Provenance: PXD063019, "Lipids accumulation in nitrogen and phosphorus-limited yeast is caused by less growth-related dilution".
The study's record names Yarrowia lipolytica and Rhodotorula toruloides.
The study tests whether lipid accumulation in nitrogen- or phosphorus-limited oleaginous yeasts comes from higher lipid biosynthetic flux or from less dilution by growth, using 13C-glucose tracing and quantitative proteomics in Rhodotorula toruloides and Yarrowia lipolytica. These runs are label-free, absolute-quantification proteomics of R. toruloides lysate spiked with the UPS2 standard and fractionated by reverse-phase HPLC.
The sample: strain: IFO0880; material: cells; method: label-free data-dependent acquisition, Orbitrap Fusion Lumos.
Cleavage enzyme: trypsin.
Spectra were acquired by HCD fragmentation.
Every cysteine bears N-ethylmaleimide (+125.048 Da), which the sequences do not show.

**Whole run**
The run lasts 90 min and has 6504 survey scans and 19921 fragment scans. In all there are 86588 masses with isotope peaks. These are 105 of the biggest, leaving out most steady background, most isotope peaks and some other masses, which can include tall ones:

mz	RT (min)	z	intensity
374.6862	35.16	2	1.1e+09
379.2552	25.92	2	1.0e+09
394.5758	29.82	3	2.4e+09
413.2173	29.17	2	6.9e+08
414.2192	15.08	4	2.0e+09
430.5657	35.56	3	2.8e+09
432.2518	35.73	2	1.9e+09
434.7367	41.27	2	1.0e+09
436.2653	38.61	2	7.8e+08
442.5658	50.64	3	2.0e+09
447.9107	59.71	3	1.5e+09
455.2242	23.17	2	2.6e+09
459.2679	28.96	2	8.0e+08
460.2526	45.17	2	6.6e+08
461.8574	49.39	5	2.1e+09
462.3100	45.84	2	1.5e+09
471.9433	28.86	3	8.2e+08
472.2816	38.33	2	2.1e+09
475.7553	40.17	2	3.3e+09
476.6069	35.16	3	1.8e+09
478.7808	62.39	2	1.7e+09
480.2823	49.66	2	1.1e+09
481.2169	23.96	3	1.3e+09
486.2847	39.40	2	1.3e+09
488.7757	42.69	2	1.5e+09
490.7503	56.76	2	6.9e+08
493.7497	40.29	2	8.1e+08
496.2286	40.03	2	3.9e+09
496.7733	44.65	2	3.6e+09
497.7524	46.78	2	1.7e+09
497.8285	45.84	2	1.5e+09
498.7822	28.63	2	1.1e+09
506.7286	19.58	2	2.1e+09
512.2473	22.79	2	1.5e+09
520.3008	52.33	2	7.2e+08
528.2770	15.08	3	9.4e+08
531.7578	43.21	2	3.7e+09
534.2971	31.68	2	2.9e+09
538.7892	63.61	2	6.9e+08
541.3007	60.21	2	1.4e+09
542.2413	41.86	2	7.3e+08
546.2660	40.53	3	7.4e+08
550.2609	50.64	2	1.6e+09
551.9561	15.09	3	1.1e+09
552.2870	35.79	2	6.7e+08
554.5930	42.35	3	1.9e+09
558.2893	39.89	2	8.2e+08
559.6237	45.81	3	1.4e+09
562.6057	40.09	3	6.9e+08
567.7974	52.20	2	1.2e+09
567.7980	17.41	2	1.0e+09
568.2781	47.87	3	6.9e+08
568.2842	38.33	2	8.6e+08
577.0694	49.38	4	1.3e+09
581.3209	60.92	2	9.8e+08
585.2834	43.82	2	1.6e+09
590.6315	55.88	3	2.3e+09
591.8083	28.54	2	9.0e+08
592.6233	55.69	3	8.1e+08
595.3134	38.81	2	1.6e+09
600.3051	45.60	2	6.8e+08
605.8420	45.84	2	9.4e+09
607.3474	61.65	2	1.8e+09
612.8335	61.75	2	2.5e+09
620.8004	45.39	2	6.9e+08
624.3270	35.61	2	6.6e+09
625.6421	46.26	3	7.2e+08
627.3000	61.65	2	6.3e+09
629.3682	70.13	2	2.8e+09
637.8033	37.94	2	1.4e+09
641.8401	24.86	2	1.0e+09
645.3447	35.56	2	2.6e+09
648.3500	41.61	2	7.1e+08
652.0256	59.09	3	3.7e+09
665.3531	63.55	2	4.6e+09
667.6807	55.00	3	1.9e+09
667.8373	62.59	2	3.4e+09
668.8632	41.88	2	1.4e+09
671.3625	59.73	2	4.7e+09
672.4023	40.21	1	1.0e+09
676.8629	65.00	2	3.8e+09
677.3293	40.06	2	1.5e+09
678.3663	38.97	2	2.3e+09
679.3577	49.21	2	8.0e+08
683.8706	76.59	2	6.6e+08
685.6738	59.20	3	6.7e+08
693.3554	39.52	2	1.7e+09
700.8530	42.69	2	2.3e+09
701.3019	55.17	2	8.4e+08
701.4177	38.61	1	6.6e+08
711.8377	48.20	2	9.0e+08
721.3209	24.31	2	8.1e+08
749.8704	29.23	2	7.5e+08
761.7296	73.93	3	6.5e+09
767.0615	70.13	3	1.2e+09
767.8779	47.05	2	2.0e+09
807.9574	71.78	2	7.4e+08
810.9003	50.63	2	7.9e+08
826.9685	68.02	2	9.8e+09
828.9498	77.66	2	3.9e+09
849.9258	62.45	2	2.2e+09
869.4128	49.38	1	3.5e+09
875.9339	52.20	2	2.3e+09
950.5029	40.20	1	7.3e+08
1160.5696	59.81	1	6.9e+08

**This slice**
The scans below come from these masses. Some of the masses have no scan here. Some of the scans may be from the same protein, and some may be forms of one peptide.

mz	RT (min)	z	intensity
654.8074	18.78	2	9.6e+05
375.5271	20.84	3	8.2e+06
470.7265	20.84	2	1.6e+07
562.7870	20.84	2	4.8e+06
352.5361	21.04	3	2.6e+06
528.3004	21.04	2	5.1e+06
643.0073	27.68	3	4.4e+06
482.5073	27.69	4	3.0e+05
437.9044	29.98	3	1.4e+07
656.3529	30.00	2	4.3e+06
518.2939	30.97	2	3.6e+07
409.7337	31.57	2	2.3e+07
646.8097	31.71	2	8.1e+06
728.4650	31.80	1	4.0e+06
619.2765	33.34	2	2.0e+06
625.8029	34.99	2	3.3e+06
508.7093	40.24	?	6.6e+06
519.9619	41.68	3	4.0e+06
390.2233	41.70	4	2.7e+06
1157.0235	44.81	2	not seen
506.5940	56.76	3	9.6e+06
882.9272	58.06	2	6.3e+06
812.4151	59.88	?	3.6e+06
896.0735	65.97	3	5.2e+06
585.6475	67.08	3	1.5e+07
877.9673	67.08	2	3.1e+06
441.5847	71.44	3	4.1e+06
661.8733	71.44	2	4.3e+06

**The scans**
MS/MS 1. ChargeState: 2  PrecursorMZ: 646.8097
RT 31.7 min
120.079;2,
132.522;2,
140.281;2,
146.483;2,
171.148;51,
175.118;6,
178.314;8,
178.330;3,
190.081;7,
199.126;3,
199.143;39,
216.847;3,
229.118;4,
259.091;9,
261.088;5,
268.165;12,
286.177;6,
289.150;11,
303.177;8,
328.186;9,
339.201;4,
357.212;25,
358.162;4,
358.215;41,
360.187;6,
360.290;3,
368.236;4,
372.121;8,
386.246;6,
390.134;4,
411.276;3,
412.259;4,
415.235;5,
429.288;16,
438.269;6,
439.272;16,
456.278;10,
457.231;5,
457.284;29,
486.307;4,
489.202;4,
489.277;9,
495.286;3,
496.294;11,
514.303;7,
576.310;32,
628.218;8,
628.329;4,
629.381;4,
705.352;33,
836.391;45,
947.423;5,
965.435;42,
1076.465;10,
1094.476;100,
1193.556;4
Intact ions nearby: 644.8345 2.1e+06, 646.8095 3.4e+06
Assigned peaks:
m/z 175.118: y1 +R
m/z 303.177: y2 +Q
m/z 489.277: y4 +SV
m/z 576.310: y5 +S
m/z 705.352: y6 +E
m/z 836.391: y7 +M
m/z 965.435: y8 +E
m/z 1094.476: y9 +E
m/z 199.143: b2 +VV
m/z 328.186: b3 +E
m/z 457.231: b4 +E
m/z 947.423: y8-H2O
m/z 1076.465: y9-H2O
m/z 171.148: a2
m/z 229.118: VE internal
m/z 259.091: EE internal
m/z 261.088: EM internal
m/z 358.162: VEE internal
m/z 372.121: EEM-H2O internal
m/z 390.134: EEM internal
m/z 489.202: VEEM internal
Best match: VVEEMESSVQR
Confidence: 0.99

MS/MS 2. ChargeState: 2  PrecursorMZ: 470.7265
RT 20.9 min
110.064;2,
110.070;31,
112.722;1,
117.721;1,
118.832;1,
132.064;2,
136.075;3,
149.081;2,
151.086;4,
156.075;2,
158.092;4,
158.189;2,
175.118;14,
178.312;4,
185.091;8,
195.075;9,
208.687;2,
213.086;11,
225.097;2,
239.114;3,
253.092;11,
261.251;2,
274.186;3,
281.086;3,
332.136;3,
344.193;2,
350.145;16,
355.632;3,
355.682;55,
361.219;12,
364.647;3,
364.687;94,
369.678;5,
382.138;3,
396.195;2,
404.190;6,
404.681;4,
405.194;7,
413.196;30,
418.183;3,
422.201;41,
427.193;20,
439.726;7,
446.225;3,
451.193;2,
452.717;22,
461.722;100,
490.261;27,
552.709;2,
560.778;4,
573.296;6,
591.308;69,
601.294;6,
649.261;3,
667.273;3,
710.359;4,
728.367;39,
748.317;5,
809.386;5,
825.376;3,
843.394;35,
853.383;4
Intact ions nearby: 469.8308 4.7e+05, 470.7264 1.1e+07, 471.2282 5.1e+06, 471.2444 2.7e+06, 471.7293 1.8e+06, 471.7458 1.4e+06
Assigned peaks:
m/z 175.118: y1 +R
m/z 274.186: y2 +V
m/z 361.219: y3 +S
m/z 490.261: y4 +E
m/z 591.308: y5 +T
m/z 728.367: y6 +H
m/z 364.687: y6++
m/z 843.394: y7 +D
m/z 422.201: y7++
m/z 213.086: b2 +PD
m/z 350.145: b3 +H
m/z 451.193: b4 +T
m/z 667.273: b6 +ES
m/z 158.092: y1-NH3
m/z 344.193: y3-NH3
m/z 573.296: y5-H2O
m/z 710.359: y6-H2O
m/z 355.682: y6-H2O++
m/z 825.376: y7-H2O
m/z 413.196: y7-H2O++
m/z 195.075: b2-H2O
m/z 332.136: b3-H2O
m/z 649.261: b6-H2O
m/z 748.317: b7-H2O
m/z 185.091: a2
m/z 461.722: precursor-H2O++
m/z 225.097: DH-CO internal
m/z 239.114: HT internal
m/z 253.092: DH internal
m/z 110.070: imm. H
Best match: PDHTESVR
Confidence: 0.99

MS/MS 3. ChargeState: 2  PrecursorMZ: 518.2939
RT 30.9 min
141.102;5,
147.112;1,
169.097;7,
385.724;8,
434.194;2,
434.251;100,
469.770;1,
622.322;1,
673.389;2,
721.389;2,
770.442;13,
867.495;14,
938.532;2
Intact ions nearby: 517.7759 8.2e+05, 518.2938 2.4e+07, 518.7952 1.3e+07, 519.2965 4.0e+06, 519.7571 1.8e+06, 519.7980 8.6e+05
Assigned peaks:
m/z 147.112: y1 +K
m/z 673.389: y6
m/z 770.442: y7 +P
m/z 385.724: y7++
m/z 867.495: y8 +P
m/z 434.251: y8++
m/z 938.532: y9 +A
m/z 469.770: y9++
m/z 169.097: b2 +PA
m/z 141.102: a2
m/z 622.322: PPAVEQ internal
Best match: PAPPAVEQVK
Confidence: 0.99

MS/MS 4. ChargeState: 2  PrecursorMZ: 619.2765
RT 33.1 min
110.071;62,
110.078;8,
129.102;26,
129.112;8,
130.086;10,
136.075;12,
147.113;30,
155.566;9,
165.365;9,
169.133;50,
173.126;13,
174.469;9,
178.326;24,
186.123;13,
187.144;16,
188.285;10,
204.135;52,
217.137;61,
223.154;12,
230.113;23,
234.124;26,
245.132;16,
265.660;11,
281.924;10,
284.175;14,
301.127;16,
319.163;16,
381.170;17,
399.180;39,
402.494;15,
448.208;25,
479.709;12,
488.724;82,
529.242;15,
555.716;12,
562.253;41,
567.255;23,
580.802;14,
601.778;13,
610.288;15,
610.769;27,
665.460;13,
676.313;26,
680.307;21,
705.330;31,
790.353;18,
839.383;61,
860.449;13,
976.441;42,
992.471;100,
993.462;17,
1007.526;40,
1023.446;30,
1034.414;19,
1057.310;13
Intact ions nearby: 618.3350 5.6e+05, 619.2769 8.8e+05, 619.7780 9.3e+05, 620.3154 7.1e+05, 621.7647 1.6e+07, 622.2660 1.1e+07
Assigned peaks:
m/z 147.113: y1 +K
m/z 204.135: y2 +G
m/z 319.163: y3 +N[+0.9840]
m/z 448.208: y4 +E
m/z 676.313: y6 +ID
m/z 839.383: y7 +Y
m/z 976.441: y8 +H
m/z 488.724: y8++
m/z 562.253: y9++ +F
m/z 399.180: b3 +NFH
m/z 790.353: b6 +YID
m/z 1034.414: b8 +EN[+0.9840]
m/z 129.102: y1-H2O
m/z 130.086: y1-NH3
m/z 186.123: y2-H2O
m/z 479.709: y8-H2O++
m/z 381.170: b3-H2O
m/z 234.124: a2
m/z 610.769: precursor-NH3++
m/z 529.242: HYID internal
m/z 110.071: imm. H
m/z 136.075: imm. Y
Best match: NFHYIDEN[+0.9840]GK
Confidence: 0.99

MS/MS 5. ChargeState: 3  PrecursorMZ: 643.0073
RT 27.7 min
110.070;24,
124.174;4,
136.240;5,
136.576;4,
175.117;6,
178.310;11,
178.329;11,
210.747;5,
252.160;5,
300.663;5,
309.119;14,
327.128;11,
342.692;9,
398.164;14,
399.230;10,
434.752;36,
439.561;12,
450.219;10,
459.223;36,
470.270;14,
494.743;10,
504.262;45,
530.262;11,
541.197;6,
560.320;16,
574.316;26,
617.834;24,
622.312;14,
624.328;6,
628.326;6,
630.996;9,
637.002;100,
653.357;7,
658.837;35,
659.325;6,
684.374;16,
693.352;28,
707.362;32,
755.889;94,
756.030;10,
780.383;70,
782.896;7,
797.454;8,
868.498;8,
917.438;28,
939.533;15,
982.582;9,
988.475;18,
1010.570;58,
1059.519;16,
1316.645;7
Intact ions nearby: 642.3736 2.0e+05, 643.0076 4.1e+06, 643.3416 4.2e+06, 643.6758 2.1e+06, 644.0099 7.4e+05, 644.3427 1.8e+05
Assigned peaks:
m/z 175.117: y1 +R
m/z 622.312: y6
m/z 693.352: y7 +A
m/z 780.383: y8 +S
m/z 917.438: y9 +H
m/z 459.223: y9++
m/z 988.475: y10 +A
m/z 494.743: y10++
m/z 1059.519: y11 +A
m/z 530.262: y11++
m/z 684.374: b6
m/z 342.692: b6++
m/z 797.454: b7 +L
m/z 399.230: b7++
m/z 868.498: b8 +A
m/z 434.752: b8++
m/z 939.533: b9 +A
m/z 470.270: b9++
m/z 1010.570: b10 +A
m/z 574.316: b11++ +H
m/z 617.834: b12++ +S
m/z 653.357: b13++ +A
m/z 450.219: y9-H2O++
m/z 637.002: precursor-H2O+++
m/z 110.070: imm. H
Best match: RATNLQLAAAHSASTASTR
Confidence: 0.99

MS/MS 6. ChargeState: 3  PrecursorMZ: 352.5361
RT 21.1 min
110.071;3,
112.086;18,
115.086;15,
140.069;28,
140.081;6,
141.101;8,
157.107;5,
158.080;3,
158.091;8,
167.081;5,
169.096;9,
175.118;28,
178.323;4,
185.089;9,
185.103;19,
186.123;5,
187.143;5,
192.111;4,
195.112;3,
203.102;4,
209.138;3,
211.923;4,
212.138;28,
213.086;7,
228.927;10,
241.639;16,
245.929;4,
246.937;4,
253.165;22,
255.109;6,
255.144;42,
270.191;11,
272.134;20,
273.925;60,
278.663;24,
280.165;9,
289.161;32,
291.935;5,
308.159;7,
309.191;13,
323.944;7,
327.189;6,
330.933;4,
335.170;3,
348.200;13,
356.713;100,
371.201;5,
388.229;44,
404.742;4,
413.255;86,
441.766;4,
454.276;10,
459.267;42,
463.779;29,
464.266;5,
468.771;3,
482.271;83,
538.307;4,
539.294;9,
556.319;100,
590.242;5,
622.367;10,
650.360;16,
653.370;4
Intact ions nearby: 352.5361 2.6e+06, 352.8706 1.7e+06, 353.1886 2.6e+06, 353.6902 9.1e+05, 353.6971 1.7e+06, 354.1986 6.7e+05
Assigned peaks:
m/z 175.118: y1 +R
m/z 289.161: y2 +N
m/z 388.229: y3 +V
m/z 459.267: y4 +A
m/z 556.319: y5 +P
m/z 278.663: y5++
m/z 356.713: y6++ +R
m/z 413.255: y7++ +L
m/z 463.779: y8++ +T
m/z 157.107: y1-H2O
m/z 158.091: y1-NH3
m/z 272.134: y2-NH3
m/z 371.201: y3-NH3
m/z 539.294: y5-NH3
m/z 348.200: y6-NH3++
m/z 404.742: y7-NH3++
m/z 213.086: b2-H2O
m/z 482.271: b4-H2O
m/z 241.639: b4-H2O++
m/z 650.360: b6-H2O
m/z 203.102: a2
m/z 141.101: PA-CO internal
m/z 169.096: PA internal
m/z 270.191: LR internal
m/z 112.086: imm. R-NH3
Best match: ETLRPAVNR
Confidence: 0.99

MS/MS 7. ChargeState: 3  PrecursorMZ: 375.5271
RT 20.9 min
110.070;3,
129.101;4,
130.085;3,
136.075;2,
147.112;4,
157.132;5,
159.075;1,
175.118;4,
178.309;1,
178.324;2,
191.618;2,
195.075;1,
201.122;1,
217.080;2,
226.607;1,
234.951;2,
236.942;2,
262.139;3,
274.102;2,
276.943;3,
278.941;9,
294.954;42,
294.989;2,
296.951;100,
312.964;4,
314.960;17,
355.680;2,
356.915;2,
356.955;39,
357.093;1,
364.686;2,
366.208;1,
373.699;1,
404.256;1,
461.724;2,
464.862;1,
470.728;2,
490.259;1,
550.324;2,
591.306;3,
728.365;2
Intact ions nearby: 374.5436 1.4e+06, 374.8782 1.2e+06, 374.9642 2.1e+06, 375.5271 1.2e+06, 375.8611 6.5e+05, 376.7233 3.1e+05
Relative to scan 2, this peptide measures about 184.12 Da heavier. The two peak together, so the shorter may have broken off the longer in the ion source. Recurring here: scan 2's y1, y4, y5, y6 and y6++.
Assigned peaks:
m/z 175.118: y1 +R
m/z 490.259: y4 +ESV
m/z 591.306: y5 +T
m/z 728.365: y6 +H
m/z 364.686: y6++
m/z 470.728: y8++ +PD
m/z 355.680: y6-H2O++
m/z 461.724: y8-H2O++
m/z 157.132: a2
m/z 110.070: imm. H
Best match: ALPDHTESVR
Confidence: 0.90

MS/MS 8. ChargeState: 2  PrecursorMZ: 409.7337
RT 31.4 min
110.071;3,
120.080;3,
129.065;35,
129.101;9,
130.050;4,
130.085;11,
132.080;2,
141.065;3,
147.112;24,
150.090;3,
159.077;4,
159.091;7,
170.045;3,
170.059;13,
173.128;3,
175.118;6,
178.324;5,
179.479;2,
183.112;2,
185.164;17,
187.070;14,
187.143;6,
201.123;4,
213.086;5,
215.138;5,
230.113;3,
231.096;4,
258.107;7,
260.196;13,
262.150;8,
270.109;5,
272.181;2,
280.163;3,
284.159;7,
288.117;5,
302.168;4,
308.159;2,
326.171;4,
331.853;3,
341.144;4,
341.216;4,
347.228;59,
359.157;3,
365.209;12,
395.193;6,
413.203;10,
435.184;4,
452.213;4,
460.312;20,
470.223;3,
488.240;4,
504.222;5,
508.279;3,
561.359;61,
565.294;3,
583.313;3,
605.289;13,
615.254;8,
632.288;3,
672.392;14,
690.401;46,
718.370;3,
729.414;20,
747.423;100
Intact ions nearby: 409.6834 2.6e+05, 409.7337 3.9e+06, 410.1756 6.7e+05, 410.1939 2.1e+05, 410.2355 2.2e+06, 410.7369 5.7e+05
Assigned peaks:
m/z 147.112: y1 +K
m/z 260.196: y2 +I
m/z 347.228: y3 +S
m/z 460.312: y4 +I
m/z 561.359: y5 +T
m/z 690.401: y6 +E
m/z 747.423: y7 +G
m/z 129.065: b2 +AG
m/z 258.107: b3 +E
m/z 359.157: b4 +T
m/z 129.101: y1-H2O
m/z 130.085: y1-NH3
m/z 272.181: y5-H2O++
m/z 672.392: y6-H2O
m/z 729.414: y7-H2O
m/z 365.209: y7-H2O++
m/z 341.144: b4-H2O
m/z 230.113: a3
m/z 159.077: GE-CO internal
m/z 173.128: IS-CO internal
m/z 183.112: IS-H2O internal
m/z 187.070: GE internal
m/z 187.143: TI-CO internal
m/z 201.123: IS internal
m/z 213.086: ET-H2O internal
m/z 215.138: TI internal
m/z 231.096: ET internal
m/z 270.109: GET-H2O internal
m/z 284.159: TIS-H2O internal
m/z 288.117: GET internal
m/z 302.168: TIS internal
Best match: AGETISIK
Confidence: 0.99

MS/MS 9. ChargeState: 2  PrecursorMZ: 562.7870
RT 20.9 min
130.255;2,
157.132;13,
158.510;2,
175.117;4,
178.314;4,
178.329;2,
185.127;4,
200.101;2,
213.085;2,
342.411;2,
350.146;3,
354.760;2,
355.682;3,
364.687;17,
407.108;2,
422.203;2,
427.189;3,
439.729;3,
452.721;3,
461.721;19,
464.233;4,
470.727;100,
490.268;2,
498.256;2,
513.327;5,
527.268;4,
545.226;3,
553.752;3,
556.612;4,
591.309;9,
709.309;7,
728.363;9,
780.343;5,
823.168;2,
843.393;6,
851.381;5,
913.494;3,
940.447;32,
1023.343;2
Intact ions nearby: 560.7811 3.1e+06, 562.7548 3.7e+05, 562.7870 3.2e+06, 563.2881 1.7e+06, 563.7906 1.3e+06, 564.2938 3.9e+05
The same neutral mass as scan 7, at another charge and at about the same time. The peaks in common include scan 7's y1, y4, y5, y6, y6++ and y8++.
Assigned peaks:
m/z 175.117: y1 +R
m/z 490.268: y4 +ESV
m/z 591.309: y5 +T
m/z 728.363: y6 +H
m/z 364.687: y6++
m/z 843.393: y7 +D
m/z 422.203: y7++
m/z 940.447: y8 +P
m/z 470.727: y8++
m/z 527.268: y9++ +L
m/z 185.127: b2 +AL
m/z 851.381: b8
m/z 355.682: y6-H2O++
m/z 461.721: y8-H2O++
m/z 157.132: a2
m/z 213.085: PD internal
m/z 350.146: PDH internal
Best match: ALPDHTESVR
Confidence: 0.99

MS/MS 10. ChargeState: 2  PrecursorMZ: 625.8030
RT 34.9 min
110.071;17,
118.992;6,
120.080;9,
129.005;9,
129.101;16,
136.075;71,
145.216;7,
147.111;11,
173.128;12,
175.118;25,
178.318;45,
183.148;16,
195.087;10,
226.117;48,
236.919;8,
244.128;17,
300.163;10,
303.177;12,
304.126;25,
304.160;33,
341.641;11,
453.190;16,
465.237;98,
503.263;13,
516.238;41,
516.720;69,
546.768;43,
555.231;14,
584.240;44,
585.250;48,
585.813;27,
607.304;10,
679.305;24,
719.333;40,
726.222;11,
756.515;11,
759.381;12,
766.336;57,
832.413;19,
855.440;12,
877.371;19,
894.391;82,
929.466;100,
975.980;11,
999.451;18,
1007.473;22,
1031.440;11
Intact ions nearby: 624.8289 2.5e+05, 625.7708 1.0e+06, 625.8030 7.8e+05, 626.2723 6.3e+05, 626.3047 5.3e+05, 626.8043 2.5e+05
Assigned peaks:
m/z 175.118: y1 +R
m/z 304.160: y2 +E
m/z 516.238: y4 +PD
m/z 679.305: y5 +Y
m/z 766.336: y6 +S
m/z 894.391: y7 +Q
m/z 1007.473: y8 +I
m/z 244.128: b3 +GSV
m/z 832.413: b8
m/z 877.371: y7-NH3
m/z 226.117: b3-H2O
m/z 136.075: imm. Y
Best match: GSVIQSYPDER
Confidence: 0.99

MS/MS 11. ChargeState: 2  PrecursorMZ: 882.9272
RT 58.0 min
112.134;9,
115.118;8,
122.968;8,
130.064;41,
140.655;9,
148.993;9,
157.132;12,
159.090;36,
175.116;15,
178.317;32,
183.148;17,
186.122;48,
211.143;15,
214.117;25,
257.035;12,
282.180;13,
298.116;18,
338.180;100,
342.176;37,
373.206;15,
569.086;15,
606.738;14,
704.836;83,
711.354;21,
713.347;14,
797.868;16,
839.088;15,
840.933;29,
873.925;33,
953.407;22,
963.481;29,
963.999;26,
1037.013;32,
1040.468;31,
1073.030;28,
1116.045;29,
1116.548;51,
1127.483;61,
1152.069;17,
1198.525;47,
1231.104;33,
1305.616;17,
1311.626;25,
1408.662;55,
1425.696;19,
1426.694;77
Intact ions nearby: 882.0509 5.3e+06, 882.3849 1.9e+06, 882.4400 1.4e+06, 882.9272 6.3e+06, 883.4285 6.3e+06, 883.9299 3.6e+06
Assigned peaks:
m/z 175.116: y1 +R
m/z 1040.468: y10
m/z 1127.483: y11 +S
m/z 1198.525: y12 +A
m/z 1311.626: y13 +L
m/z 1408.662: y14 +P
m/z 704.836: y14++
m/z 797.868: y15++ +W
m/z 873.925: precursor-H2O++
m/z 282.180: PLA internal
m/z 159.090: imm. W
Best match: LGWPLASSSSNSNTSTR
Confidence: 0.90

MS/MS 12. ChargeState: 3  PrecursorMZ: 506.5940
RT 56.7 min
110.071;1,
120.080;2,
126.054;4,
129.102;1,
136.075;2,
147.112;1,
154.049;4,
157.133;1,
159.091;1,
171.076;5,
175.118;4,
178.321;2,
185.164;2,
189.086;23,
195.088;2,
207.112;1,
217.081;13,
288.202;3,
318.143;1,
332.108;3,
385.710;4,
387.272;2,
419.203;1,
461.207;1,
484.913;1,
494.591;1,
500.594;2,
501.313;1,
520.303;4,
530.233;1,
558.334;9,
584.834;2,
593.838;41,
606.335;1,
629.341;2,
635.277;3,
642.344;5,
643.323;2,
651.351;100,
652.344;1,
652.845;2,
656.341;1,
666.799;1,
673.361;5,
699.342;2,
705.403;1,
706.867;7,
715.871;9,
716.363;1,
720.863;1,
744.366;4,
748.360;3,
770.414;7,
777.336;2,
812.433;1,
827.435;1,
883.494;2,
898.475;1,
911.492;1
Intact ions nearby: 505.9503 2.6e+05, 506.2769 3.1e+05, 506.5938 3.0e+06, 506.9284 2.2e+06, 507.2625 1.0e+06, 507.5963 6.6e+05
Assigned peaks:
m/z 175.118: y1 +R
m/z 288.202: y2 +I
m/z 387.272: y3 +V
m/z 501.313: y4 +N
m/z 558.334: y5 +G
m/z 673.361: y6 +D
m/z 770.414: y7 +P
m/z 385.710: y7++
m/z 883.494: y8 +L
m/z 520.303: y9++ +R
m/z 593.838: y10++ +F
m/z 651.351: y11++ +D
m/z 715.871: y12++ +E
m/z 217.081: b2 +SE
m/z 332.108: b3 +D
m/z 635.277: b5 +FR
m/z 318.143: b5++
m/z 748.360: b6 +L
m/z 656.341: y6-NH3
m/z 584.834: y10-H2O++
m/z 642.344: y11-H2O++
m/z 706.867: y12-H2O++
m/z 189.086: a2
m/z 500.594: precursor-H2O+++
m/z 419.203: DFR internal
m/z 120.080: imm. F
Best match: SEDFRLPDGNVIR
Confidence: 0.99

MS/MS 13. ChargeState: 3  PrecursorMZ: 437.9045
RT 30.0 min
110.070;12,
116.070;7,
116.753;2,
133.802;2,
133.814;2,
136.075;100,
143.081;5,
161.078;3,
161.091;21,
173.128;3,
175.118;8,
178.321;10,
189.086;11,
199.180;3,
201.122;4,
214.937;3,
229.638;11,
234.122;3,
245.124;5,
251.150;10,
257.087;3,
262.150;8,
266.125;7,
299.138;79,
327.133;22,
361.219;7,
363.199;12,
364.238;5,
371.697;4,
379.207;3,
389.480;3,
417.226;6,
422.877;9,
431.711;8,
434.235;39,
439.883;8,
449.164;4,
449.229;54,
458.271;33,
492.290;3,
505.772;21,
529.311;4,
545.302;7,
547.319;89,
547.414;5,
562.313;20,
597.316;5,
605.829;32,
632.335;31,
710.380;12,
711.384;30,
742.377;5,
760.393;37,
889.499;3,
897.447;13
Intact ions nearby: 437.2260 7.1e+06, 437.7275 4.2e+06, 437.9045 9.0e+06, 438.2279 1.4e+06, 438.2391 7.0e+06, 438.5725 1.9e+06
Assigned peaks:
m/z 175.118: y1 +R
m/z 262.150: y2 +S
m/z 361.219: y3 +V
m/z 458.271: y4 +P
m/z 229.638: y4++
m/z 545.302: y5 +S
m/z 632.335: y6 +S
m/z 760.393: y7 +Q
m/z 897.447: y8 +H
m/z 449.229: y8++
m/z 505.772: y9++ +L
m/z 562.313: y10++ +I
m/z 605.829: y11++ +S
m/z 189.086: b2 +TS
m/z 245.124: y2-NH3
m/z 742.377: y7-H2O
m/z 371.697: y7-H2O++
m/z 597.316: y11-NH3++
m/z 161.091: a2
m/z 173.128: SI-CO internal
m/z 201.122: SI internal
m/z 251.150: LH internal
m/z 266.125: HQ internal
m/z 379.207: LHQ internal
m/z 492.290: ILHQ internal
m/z 110.070: imm. H
Best match: TSILHQSSPVSR
Confidence: 0.99
Likely also present: YYLATSR/2 at m/z 437.23, with b2 327.133, y3 363.199, y4 434.235, y5 547.319, y6 710.380

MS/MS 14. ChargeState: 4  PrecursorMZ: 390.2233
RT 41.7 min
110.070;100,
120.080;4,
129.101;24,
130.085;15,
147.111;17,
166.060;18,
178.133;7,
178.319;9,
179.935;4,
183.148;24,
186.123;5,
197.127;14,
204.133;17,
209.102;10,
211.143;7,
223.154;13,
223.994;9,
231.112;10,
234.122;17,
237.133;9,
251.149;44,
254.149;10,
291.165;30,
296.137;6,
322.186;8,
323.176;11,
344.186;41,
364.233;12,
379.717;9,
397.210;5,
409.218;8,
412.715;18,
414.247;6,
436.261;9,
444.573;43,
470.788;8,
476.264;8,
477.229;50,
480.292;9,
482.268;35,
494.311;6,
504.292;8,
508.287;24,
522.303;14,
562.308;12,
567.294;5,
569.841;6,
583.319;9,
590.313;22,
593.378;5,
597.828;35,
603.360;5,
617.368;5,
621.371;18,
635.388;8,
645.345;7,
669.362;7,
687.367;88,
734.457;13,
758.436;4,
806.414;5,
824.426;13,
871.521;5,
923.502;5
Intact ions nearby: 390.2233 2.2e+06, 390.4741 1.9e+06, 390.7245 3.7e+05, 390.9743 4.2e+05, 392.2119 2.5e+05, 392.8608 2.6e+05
Assigned peaks:
m/z 147.111: y1 +K
m/z 204.133: y2 +G
m/z 291.165: y3 +S
m/z 477.229: y5 +GE
m/z 590.313: y6 +I
m/z 687.367: y7 +P
m/z 344.186: y7++
m/z 824.426: y8 +H
m/z 412.715: y8++
m/z 923.502: y9 +V
m/z 562.308: y11++ +SL
m/z 597.828: y12++ +A
m/z 444.573: y13+++ +H
m/z 482.268: y14+++ +L
m/z 364.233: b3 +LLH
m/z 522.303: b5 +AS
m/z 635.388: b6 +L
m/z 734.457: b7 +V
m/z 871.521: b8 +H
m/z 436.261: b8++
m/z 569.841: b11++ +PIG
m/z 129.101: y1-H2O
m/z 130.085: y1-NH3
m/z 186.123: y2-H2O
m/z 669.362: y7-H2O
m/z 806.414: y8-H2O
m/z 504.292: b5-H2O
m/z 494.311: a5
m/z 183.148: PI-CO internal
m/z 209.102: HA internal
m/z 211.143: PI internal
m/z 223.154: LH-CO internal
m/z 237.133: VH internal
m/z 251.149: LH internal
m/z 296.137: HAS internal
m/z 322.186: LHA internal
m/z 397.210: PIGE internal
m/z 409.218: LHAS internal
m/z 110.070: imm. H
Best match: LLHASLVHPIGESGK
Confidence: 0.99

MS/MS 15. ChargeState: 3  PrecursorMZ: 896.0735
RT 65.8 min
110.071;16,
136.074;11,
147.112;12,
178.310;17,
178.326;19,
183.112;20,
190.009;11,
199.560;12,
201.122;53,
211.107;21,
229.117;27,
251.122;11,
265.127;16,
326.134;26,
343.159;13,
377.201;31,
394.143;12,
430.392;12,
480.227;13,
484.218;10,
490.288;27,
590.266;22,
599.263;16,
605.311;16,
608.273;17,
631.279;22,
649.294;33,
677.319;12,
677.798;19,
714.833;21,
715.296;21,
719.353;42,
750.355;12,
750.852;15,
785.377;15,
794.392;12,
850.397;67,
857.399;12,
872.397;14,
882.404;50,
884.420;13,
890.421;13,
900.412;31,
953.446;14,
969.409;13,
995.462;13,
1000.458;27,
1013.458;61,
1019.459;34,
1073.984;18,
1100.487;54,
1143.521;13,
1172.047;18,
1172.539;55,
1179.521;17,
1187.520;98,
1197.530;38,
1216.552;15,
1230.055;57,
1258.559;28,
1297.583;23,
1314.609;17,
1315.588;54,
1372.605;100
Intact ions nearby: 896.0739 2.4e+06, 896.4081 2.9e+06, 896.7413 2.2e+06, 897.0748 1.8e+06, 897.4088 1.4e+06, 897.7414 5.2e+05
Assigned peaks:
m/z 147.112: y1 +K
m/z 377.201: y3 +TE
m/z 490.288: y4 +L
m/z 605.311: y5 +D
m/z 719.353: y6 +N
m/z 850.397: y7 +M
m/z 1013.458: y8 +Y
m/z 1100.487: y9 +S
m/z 1187.520: y10 +S
m/z 1258.559: y11 +A
m/z 1315.588: y12 +G
m/z 1372.605: y13 +G
m/z 1019.459: y20++
m/z 1172.047: y23++ +PAH
m/z 229.117: b2 +EV
m/z 649.294: b6
m/z 900.412: b9 +PPG
m/z 608.273: b12++ +PMS
m/z 1314.609: b13 +V
m/z 714.833: b15++ +GG
m/z 750.355: b16++ +A
m/z 995.462: y8-H2O
m/z 1297.583: y12-H2O
m/z 677.798: y13-H2O++
m/z 211.107: b2-H2O
m/z 326.134: b3-H2O
m/z 631.279: b6-H2O
m/z 882.404: b9-H2O
m/z 1197.530: b12-H2O
m/z 599.263: b12-H2O++
m/z 677.319: b14-H2O++
m/z 201.122: a2
m/z 343.159: NDL internal
m/z 480.227: PPGPM internal
m/z 110.071: imm. H
m/z 136.074: imm. Y
m/z 750.852: b16++ isotope
Best match: EVDPAHPPGPMSVGGASSYMNDLTEK
Confidence: 0.99

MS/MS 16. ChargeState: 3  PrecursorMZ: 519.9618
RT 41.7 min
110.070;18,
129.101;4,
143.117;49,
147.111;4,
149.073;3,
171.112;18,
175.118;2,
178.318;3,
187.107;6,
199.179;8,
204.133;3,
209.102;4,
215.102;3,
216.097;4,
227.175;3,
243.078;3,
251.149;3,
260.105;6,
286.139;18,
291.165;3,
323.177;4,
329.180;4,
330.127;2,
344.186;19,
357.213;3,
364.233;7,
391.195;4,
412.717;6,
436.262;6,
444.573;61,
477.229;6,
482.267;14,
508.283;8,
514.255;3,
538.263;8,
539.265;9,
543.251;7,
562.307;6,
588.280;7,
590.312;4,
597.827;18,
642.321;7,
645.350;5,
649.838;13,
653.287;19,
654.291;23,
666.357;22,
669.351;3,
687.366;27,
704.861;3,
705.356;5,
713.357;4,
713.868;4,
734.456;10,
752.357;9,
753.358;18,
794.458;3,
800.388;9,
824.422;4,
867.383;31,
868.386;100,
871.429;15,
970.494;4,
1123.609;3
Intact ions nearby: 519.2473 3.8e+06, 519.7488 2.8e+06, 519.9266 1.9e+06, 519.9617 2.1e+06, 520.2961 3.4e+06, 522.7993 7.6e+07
The same neutral mass as scan 14, in a different charge state and at about the same time. Shared peaks include scan 14's y7, y7++, y8, y8++, y11++, y12++, y13+++ and y14+++.
Assigned peaks:
m/z 147.111: y1 +K
m/z 204.133: y2 +G
m/z 291.165: y3 +S
m/z 477.229: y5 +GE
m/z 590.312: y6 +I
m/z 687.366: y7 +P
m/z 344.186: y7++
m/z 824.422: y8 +H
m/z 412.717: y8++
m/z 1123.609: y11 +SLV
m/z 562.307: y11++
m/z 597.827: y12++ +A
m/z 666.357: y13++ +H
m/z 444.573: y13+++
m/z 482.267: y14+++ +L
m/z 227.175: b2 +LL
m/z 364.233: b3 +H
m/z 734.456: b7
m/z 436.262: b8++ +H
m/z 129.101: y1-H2O
m/z 187.107: y2-NH3
m/z 669.351: y7-H2O
m/z 199.179: a2
m/z 110.070: imm. H
Best match: LLHASLVHPIGESGK
Confidence: 0.99

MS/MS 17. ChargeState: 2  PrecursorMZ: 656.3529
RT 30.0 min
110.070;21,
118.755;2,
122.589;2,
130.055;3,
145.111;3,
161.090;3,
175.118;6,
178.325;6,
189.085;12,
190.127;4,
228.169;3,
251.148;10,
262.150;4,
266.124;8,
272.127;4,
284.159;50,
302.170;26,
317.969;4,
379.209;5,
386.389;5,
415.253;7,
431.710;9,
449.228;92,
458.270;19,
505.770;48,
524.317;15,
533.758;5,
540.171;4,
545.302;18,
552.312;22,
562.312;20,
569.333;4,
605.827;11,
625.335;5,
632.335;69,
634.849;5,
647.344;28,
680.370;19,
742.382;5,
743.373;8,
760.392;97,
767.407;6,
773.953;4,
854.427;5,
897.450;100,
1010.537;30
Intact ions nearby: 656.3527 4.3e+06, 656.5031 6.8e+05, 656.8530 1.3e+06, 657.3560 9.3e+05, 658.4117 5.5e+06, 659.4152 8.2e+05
Same neutral mass as scan 13, at another charge and at about the same time. Shared peaks include that scan's y5, y6, y7, y8, y8++, y9++, y10++ and y11++.
Assigned peaks:
m/z 175.118: y1 +R
m/z 262.150: y2 +S
m/z 458.270: y4 +PV
m/z 545.302: y5 +S
m/z 632.335: y6 +S
m/z 760.392: y7 +Q
m/z 897.450: y8 +H
m/z 449.228: y8++
m/z 1010.537: y9 +L
m/z 505.770: y9++
m/z 562.312: y10++ +I
m/z 605.827: y11++ +S
m/z 189.085: b2 +TS
m/z 302.170: b3 +I
m/z 415.253: b4 +L
m/z 552.312: b5 +H
m/z 680.370: b6 +Q
m/z 767.407: b7 +S
m/z 854.427: b8 +S
m/z 742.382: y7-H2O
m/z 284.159: b3-H2O
m/z 161.090: a2
m/z 524.317: a5
m/z 647.344: precursor-H2O++
m/z 251.148: LH internal
m/z 266.124: HQ internal
m/z 379.209: LHQ internal
m/z 110.070: imm. H
Best match: TSILHQSSPVSR
Confidence: 0.99

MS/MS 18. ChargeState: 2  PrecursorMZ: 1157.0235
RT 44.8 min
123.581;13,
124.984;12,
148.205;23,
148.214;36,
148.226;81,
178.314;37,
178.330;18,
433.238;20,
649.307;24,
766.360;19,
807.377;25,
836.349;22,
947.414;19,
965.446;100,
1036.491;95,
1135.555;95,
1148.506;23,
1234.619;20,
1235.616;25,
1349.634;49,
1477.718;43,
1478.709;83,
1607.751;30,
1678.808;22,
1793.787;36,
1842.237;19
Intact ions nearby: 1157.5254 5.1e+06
Assigned peaks:
m/z 433.238: y4
m/z 649.307: y6 +SE
m/z 807.377: y8 +SA
m/z 965.446: y10 +GT
m/z 1036.491: y11 +A
m/z 1135.555: y12 +V
m/z 1234.619: y13 +V
m/z 1349.634: y14 +D
m/z 1477.718: y16 +GA
m/z 836.349: b8
m/z 1148.506: precursor-NH3++
m/z 1235.616: y13 isotope
Best match: SFSQADAEGADVVAGTSASEQSAK
Confidence: 0.90

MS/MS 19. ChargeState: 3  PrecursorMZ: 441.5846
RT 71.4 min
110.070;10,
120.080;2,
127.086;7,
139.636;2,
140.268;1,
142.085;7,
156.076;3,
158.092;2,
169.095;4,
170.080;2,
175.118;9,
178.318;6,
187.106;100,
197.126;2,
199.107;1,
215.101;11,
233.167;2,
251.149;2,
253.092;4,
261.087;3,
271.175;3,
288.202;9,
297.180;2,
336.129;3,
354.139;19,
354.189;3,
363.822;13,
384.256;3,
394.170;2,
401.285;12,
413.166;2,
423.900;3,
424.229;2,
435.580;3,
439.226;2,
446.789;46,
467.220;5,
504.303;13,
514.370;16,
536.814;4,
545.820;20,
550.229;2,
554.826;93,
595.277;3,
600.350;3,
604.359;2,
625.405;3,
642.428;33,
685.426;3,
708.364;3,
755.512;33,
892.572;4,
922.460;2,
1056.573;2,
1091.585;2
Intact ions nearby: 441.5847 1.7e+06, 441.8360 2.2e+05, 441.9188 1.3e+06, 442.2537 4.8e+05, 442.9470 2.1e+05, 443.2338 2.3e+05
Assigned peaks:
m/z 175.118: y1 +R
m/z 288.202: y2 +L
m/z 401.285: y3 +L
m/z 514.370: y4 +L
m/z 642.428: y5 +Q
m/z 755.512: y6 +L
m/z 892.572: y7 +H
m/z 446.789: y7++
m/z 504.303: y8++ +D
m/z 554.826: y9++ +T
m/z 604.359: y10++ +V
m/z 215.101: b2 +DV
m/z 922.460: b8
m/z 158.092: y1-NH3
m/z 271.175: y2-NH3
m/z 384.256: y3-NH3
m/z 625.405: y5-NH3
m/z 545.820: y9-H2O++
m/z 413.166: b4-H2O
m/z 550.229: b5-H2O
m/z 187.106: a2
m/z 435.580: precursor-H2O+++
m/z 251.149: HL internal
m/z 253.092: DH internal
m/z 336.129: TDH-H2O internal
m/z 354.139: TDH internal
m/z 467.220: TDHL internal
m/z 110.070: imm. H
Best match: DVTDHLQLLLR
Confidence: 0.99

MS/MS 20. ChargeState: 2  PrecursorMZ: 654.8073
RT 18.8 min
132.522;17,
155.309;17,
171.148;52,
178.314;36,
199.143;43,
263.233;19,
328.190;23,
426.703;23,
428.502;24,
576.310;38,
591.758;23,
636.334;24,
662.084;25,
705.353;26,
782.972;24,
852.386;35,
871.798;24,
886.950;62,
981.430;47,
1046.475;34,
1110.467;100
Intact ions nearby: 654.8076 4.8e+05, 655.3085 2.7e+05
Relative to scan 1, the neutral mass is about 16.00 Da heavier. Recurring here: scan 1's b2, b3, y5 and y6. Shifted by that mass: scan 1's y7 to 852.386, y8 to 981.430, y9 to 1110.467.
Assigned peaks:
m/z 576.310: y5
m/z 705.353: y6 +E
m/z 852.386: y7 +M[+15.9949]
m/z 426.703: y7++
m/z 981.430: y8 +E
m/z 1110.467: y9 +E
m/z 199.143: b2 +VV
m/z 328.190: b3 +E
m/z 1046.475: y9-CH4SO
m/z 171.148: a2
Best match: VVEEM[+15.9949]ESSVQR
Confidence: 0.99

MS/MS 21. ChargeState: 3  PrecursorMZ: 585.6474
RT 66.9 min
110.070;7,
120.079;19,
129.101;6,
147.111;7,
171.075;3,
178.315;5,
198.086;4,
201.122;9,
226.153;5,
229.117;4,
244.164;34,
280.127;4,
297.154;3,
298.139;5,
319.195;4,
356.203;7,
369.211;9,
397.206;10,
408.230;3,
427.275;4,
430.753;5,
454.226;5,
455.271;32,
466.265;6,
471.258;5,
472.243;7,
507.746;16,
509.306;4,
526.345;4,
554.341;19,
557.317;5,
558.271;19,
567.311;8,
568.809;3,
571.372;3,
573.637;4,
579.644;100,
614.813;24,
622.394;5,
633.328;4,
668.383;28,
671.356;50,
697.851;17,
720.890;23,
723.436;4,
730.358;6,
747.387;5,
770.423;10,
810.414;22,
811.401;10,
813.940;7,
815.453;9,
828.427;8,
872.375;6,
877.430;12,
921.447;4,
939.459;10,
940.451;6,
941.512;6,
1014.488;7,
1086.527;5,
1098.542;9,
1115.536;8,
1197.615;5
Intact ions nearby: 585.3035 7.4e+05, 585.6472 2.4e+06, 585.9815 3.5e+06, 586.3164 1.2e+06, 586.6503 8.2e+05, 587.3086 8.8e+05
Assigned peaks:
m/z 147.111: y1 +K
m/z 244.164: y2 +P
m/z 730.358: y6
m/z 877.430: y7 +F
m/z 1014.488: y8 +H
m/z 507.746: y8++
m/z 1115.536: y9 +T
m/z 558.271: y9++
m/z 614.813: y10++ +I
m/z 671.356: y11++ +L
m/z 720.890: y12++ +V
m/z 770.423: y13++ +V
m/z 813.940: y14++ +S
m/z 129.101: y1-H2O
m/z 226.153: y2-H2O
m/z 198.086: b2-H2O
m/z 297.154: b3-H2O
m/z 298.139: b3-NH3
m/z 397.206: b4-NH3
m/z 509.306: b5-H2O
m/z 622.394: b6-H2O
m/z 723.436: b7-H2O
m/z 430.753: b8-H2O++
m/z 568.809: b10-H2O++
m/z 633.328: b11-H2O++
m/z 697.851: b12-H2O++
m/z 747.387: b13-H2O++
m/z 579.644: precursor-H2O+++
m/z 201.122: EV-CO internal
m/z 229.117: EV internal
m/z 110.070: imm. H
m/z 120.079: imm. F
Best match: QSVVLITHFEEEVPK
Confidence: 0.99

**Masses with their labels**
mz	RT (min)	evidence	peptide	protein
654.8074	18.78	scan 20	VVEEM[+15.9949]ESSVQR	Conserved oligomeric Golgi complex subunit 5 (A0A0K3CJW8)
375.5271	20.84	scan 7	ALPDHTESVR	Conserved oligomeric Golgi complex subunit 5 (A0A0K3CJW8)
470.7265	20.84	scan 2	PDHTESVR	Conserved oligomeric Golgi complex subunit 5 (A0A0K3CJW8)
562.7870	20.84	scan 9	ALPDHTESVR	Conserved oligomeric Golgi complex subunit 5 (A0A0K3CJW8)
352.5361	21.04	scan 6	ETLRPAVNR	Conserved oligomeric Golgi complex subunit 5 (A0A0K3CJW8)
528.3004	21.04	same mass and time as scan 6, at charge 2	ETLRPAVNR	Conserved oligomeric Golgi complex subunit 5 (A0A0K3CJW8)
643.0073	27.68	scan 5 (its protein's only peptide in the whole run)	RATNLQLAAAHSASTASTR	BY PROTMAP: gi|647395809|emb|CDR37525.1| RHTO0S02e15984g1_1 [Rhodosporidium toruloides] (A0A0K3CDD7) (rests on one peptide)
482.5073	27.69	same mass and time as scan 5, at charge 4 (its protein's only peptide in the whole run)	RATNLQLAAAHSASTASTR	BY PROTMAP: gi|647395809|emb|CDR37525.1| RHTO0S02e15984g1_1 [Rhodosporidium toruloides] (A0A0K3CDD7) (rests on one peptide)
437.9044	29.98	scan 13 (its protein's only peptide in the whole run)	TSILHQSSPVSR	GTPase-activating protein gyp7 (A0A0K3CAK5) (rests on one peptide)
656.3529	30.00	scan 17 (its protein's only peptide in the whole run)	TSILHQSSPVSR	GTPase-activating protein gyp7 (A0A0K3CAK5) (rests on one peptide)
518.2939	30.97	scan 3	PAPPAVEQVK	BY PROTMAP: gi|342321617|gb|EGU13550.1| Proteophosphoglycan ppg4 [Rhodotorula glutinis ATCC 204091] (A0A0K3CMJ6)
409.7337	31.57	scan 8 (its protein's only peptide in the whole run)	AGETISIK	NECAP PHear domain-containing protein (A0A0K3C762) (rests on one peptide)
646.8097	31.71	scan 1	VVEEMESSVQR	Conserved oligomeric Golgi complex subunit 5 (A0A0K3CJW8)
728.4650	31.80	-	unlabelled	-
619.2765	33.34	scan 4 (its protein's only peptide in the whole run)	NFHYIDEN[+0.9840]GK	ENTH domain-containing protein (A0A2T0A195) (rests on one peptide)
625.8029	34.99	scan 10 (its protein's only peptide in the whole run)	GSVIQSYPDER	RHTO0S10e04544g1_1 (A0A061B6P9) (rests on one peptide)
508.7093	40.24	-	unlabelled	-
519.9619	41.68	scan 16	LLHASLVHPIGESGK	Conserved oligomeric Golgi complex subunit 5 (A0A0K3CJW8)
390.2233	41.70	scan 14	LLHASLVHPIGESGK	Conserved oligomeric Golgi complex subunit 5 (A0A0K3CJW8)
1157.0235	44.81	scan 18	SFSQADAEGADVVAGTSASEQSAK	BY PROTMAP: gi|342321617|gb|EGU13550.1| Proteophosphoglycan ppg4 [Rhodotorula glutinis ATCC 204091] (A0A0K3CMJ6)
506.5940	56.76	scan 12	SEDFRLPDGNVIR	BY PROTMAP: gi|472587163|gb|EMS24662.1| actin ii (Centractin-like protein) [Rhodosporidium toruloides NP11] gi|647394650|emb|CDR35883.1| RHTO0S01e09340g1_1 [Rhodosporidium toruloides] (A0A0K3C984)
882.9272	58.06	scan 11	LGWPLASSSSNSNTSTR	BY PROTMAP: gi|342321617|gb|EGU13550.1| Proteophosphoglycan ppg4 [Rhodotorula glutinis ATCC 204091] (A0A0K3CMJ6)
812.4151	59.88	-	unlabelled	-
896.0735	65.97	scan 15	EVDPAHPPGPMSVGGASSYMNDLTEK	Conserved oligomeric Golgi complex subunit 5 (A0A0K3CJW8)
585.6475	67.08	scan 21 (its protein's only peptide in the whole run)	QSVVLITHFEEEVPK	P-loop containing nucleoside triphosphate hydrolase protein (A0A0K3CKU9) (rests on one peptide)
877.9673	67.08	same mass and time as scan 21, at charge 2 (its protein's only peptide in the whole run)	QSVVLITHFEEEVPK	P-loop containing nucleoside triphosphate hydrolase protein (A0A0K3CKU9) (rests on one peptide)
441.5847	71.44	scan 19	DVTDHLQLLLR	BY PROTMAP: gi|472587163|gb|EMS24662.1| actin ii (Centractin-like protein) [Rhodosporidium toruloides NP11] gi|647394650|emb|CDR35883.1| RHTO0S01e09340g1_1 [Rhodosporidium toruloides] (A0A0K3C984)
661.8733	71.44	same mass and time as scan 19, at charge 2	DVTDHLQLLLR	BY PROTMAP: gi|472587163|gb|EMS24662.1| actin ii (Centractin-like protein) [Rhodosporidium toruloides NP11] gi|647394650|emb|CDR35883.1| RHTO0S01e09340g1_1 [Rhodosporidium toruloides] (A0A0K3C984)

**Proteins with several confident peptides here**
- Scans 1, 2, 6, 7, 9, 14, 15, 16 and 20: 6 peptides of Conserved oligomeric Golgi complex subunit 5 (FGENESH: predicted gene_11.326, A0A0K3CJW8). These scans cover residues 257-267, 605-623, 658-683 and 717-731 of its 887 residues.
- Scans 3, 11 and 18: 3 peptides of BY PROTMAP: gi|342321617|gb|EGU13550.1| Proteophosphoglycan ppg4 [Rhodotorula glutinis ATCC 204091] (FGENESH: predicted gene_8.97, A0A0K3CMJ6). These scans cover residues 289-312, 373-382 and 836-852 of its 896 residues.
- Scans 12 and 19: 2 peptides of BY PROTMAP: gi|472587163|gb|EMS24662.1| actin ii (Centractin-like protein) [Rhodosporidium toruloides NP11] gi|647394650|emb|CDR35883.1| RHTO0S01e09340g1_1 [Rhodosporidium toruloides] (FGENESH: predicted gene_2.468, A0A0K3C984). These scans cover residues 187-197 and 239-251 of its 376 residues.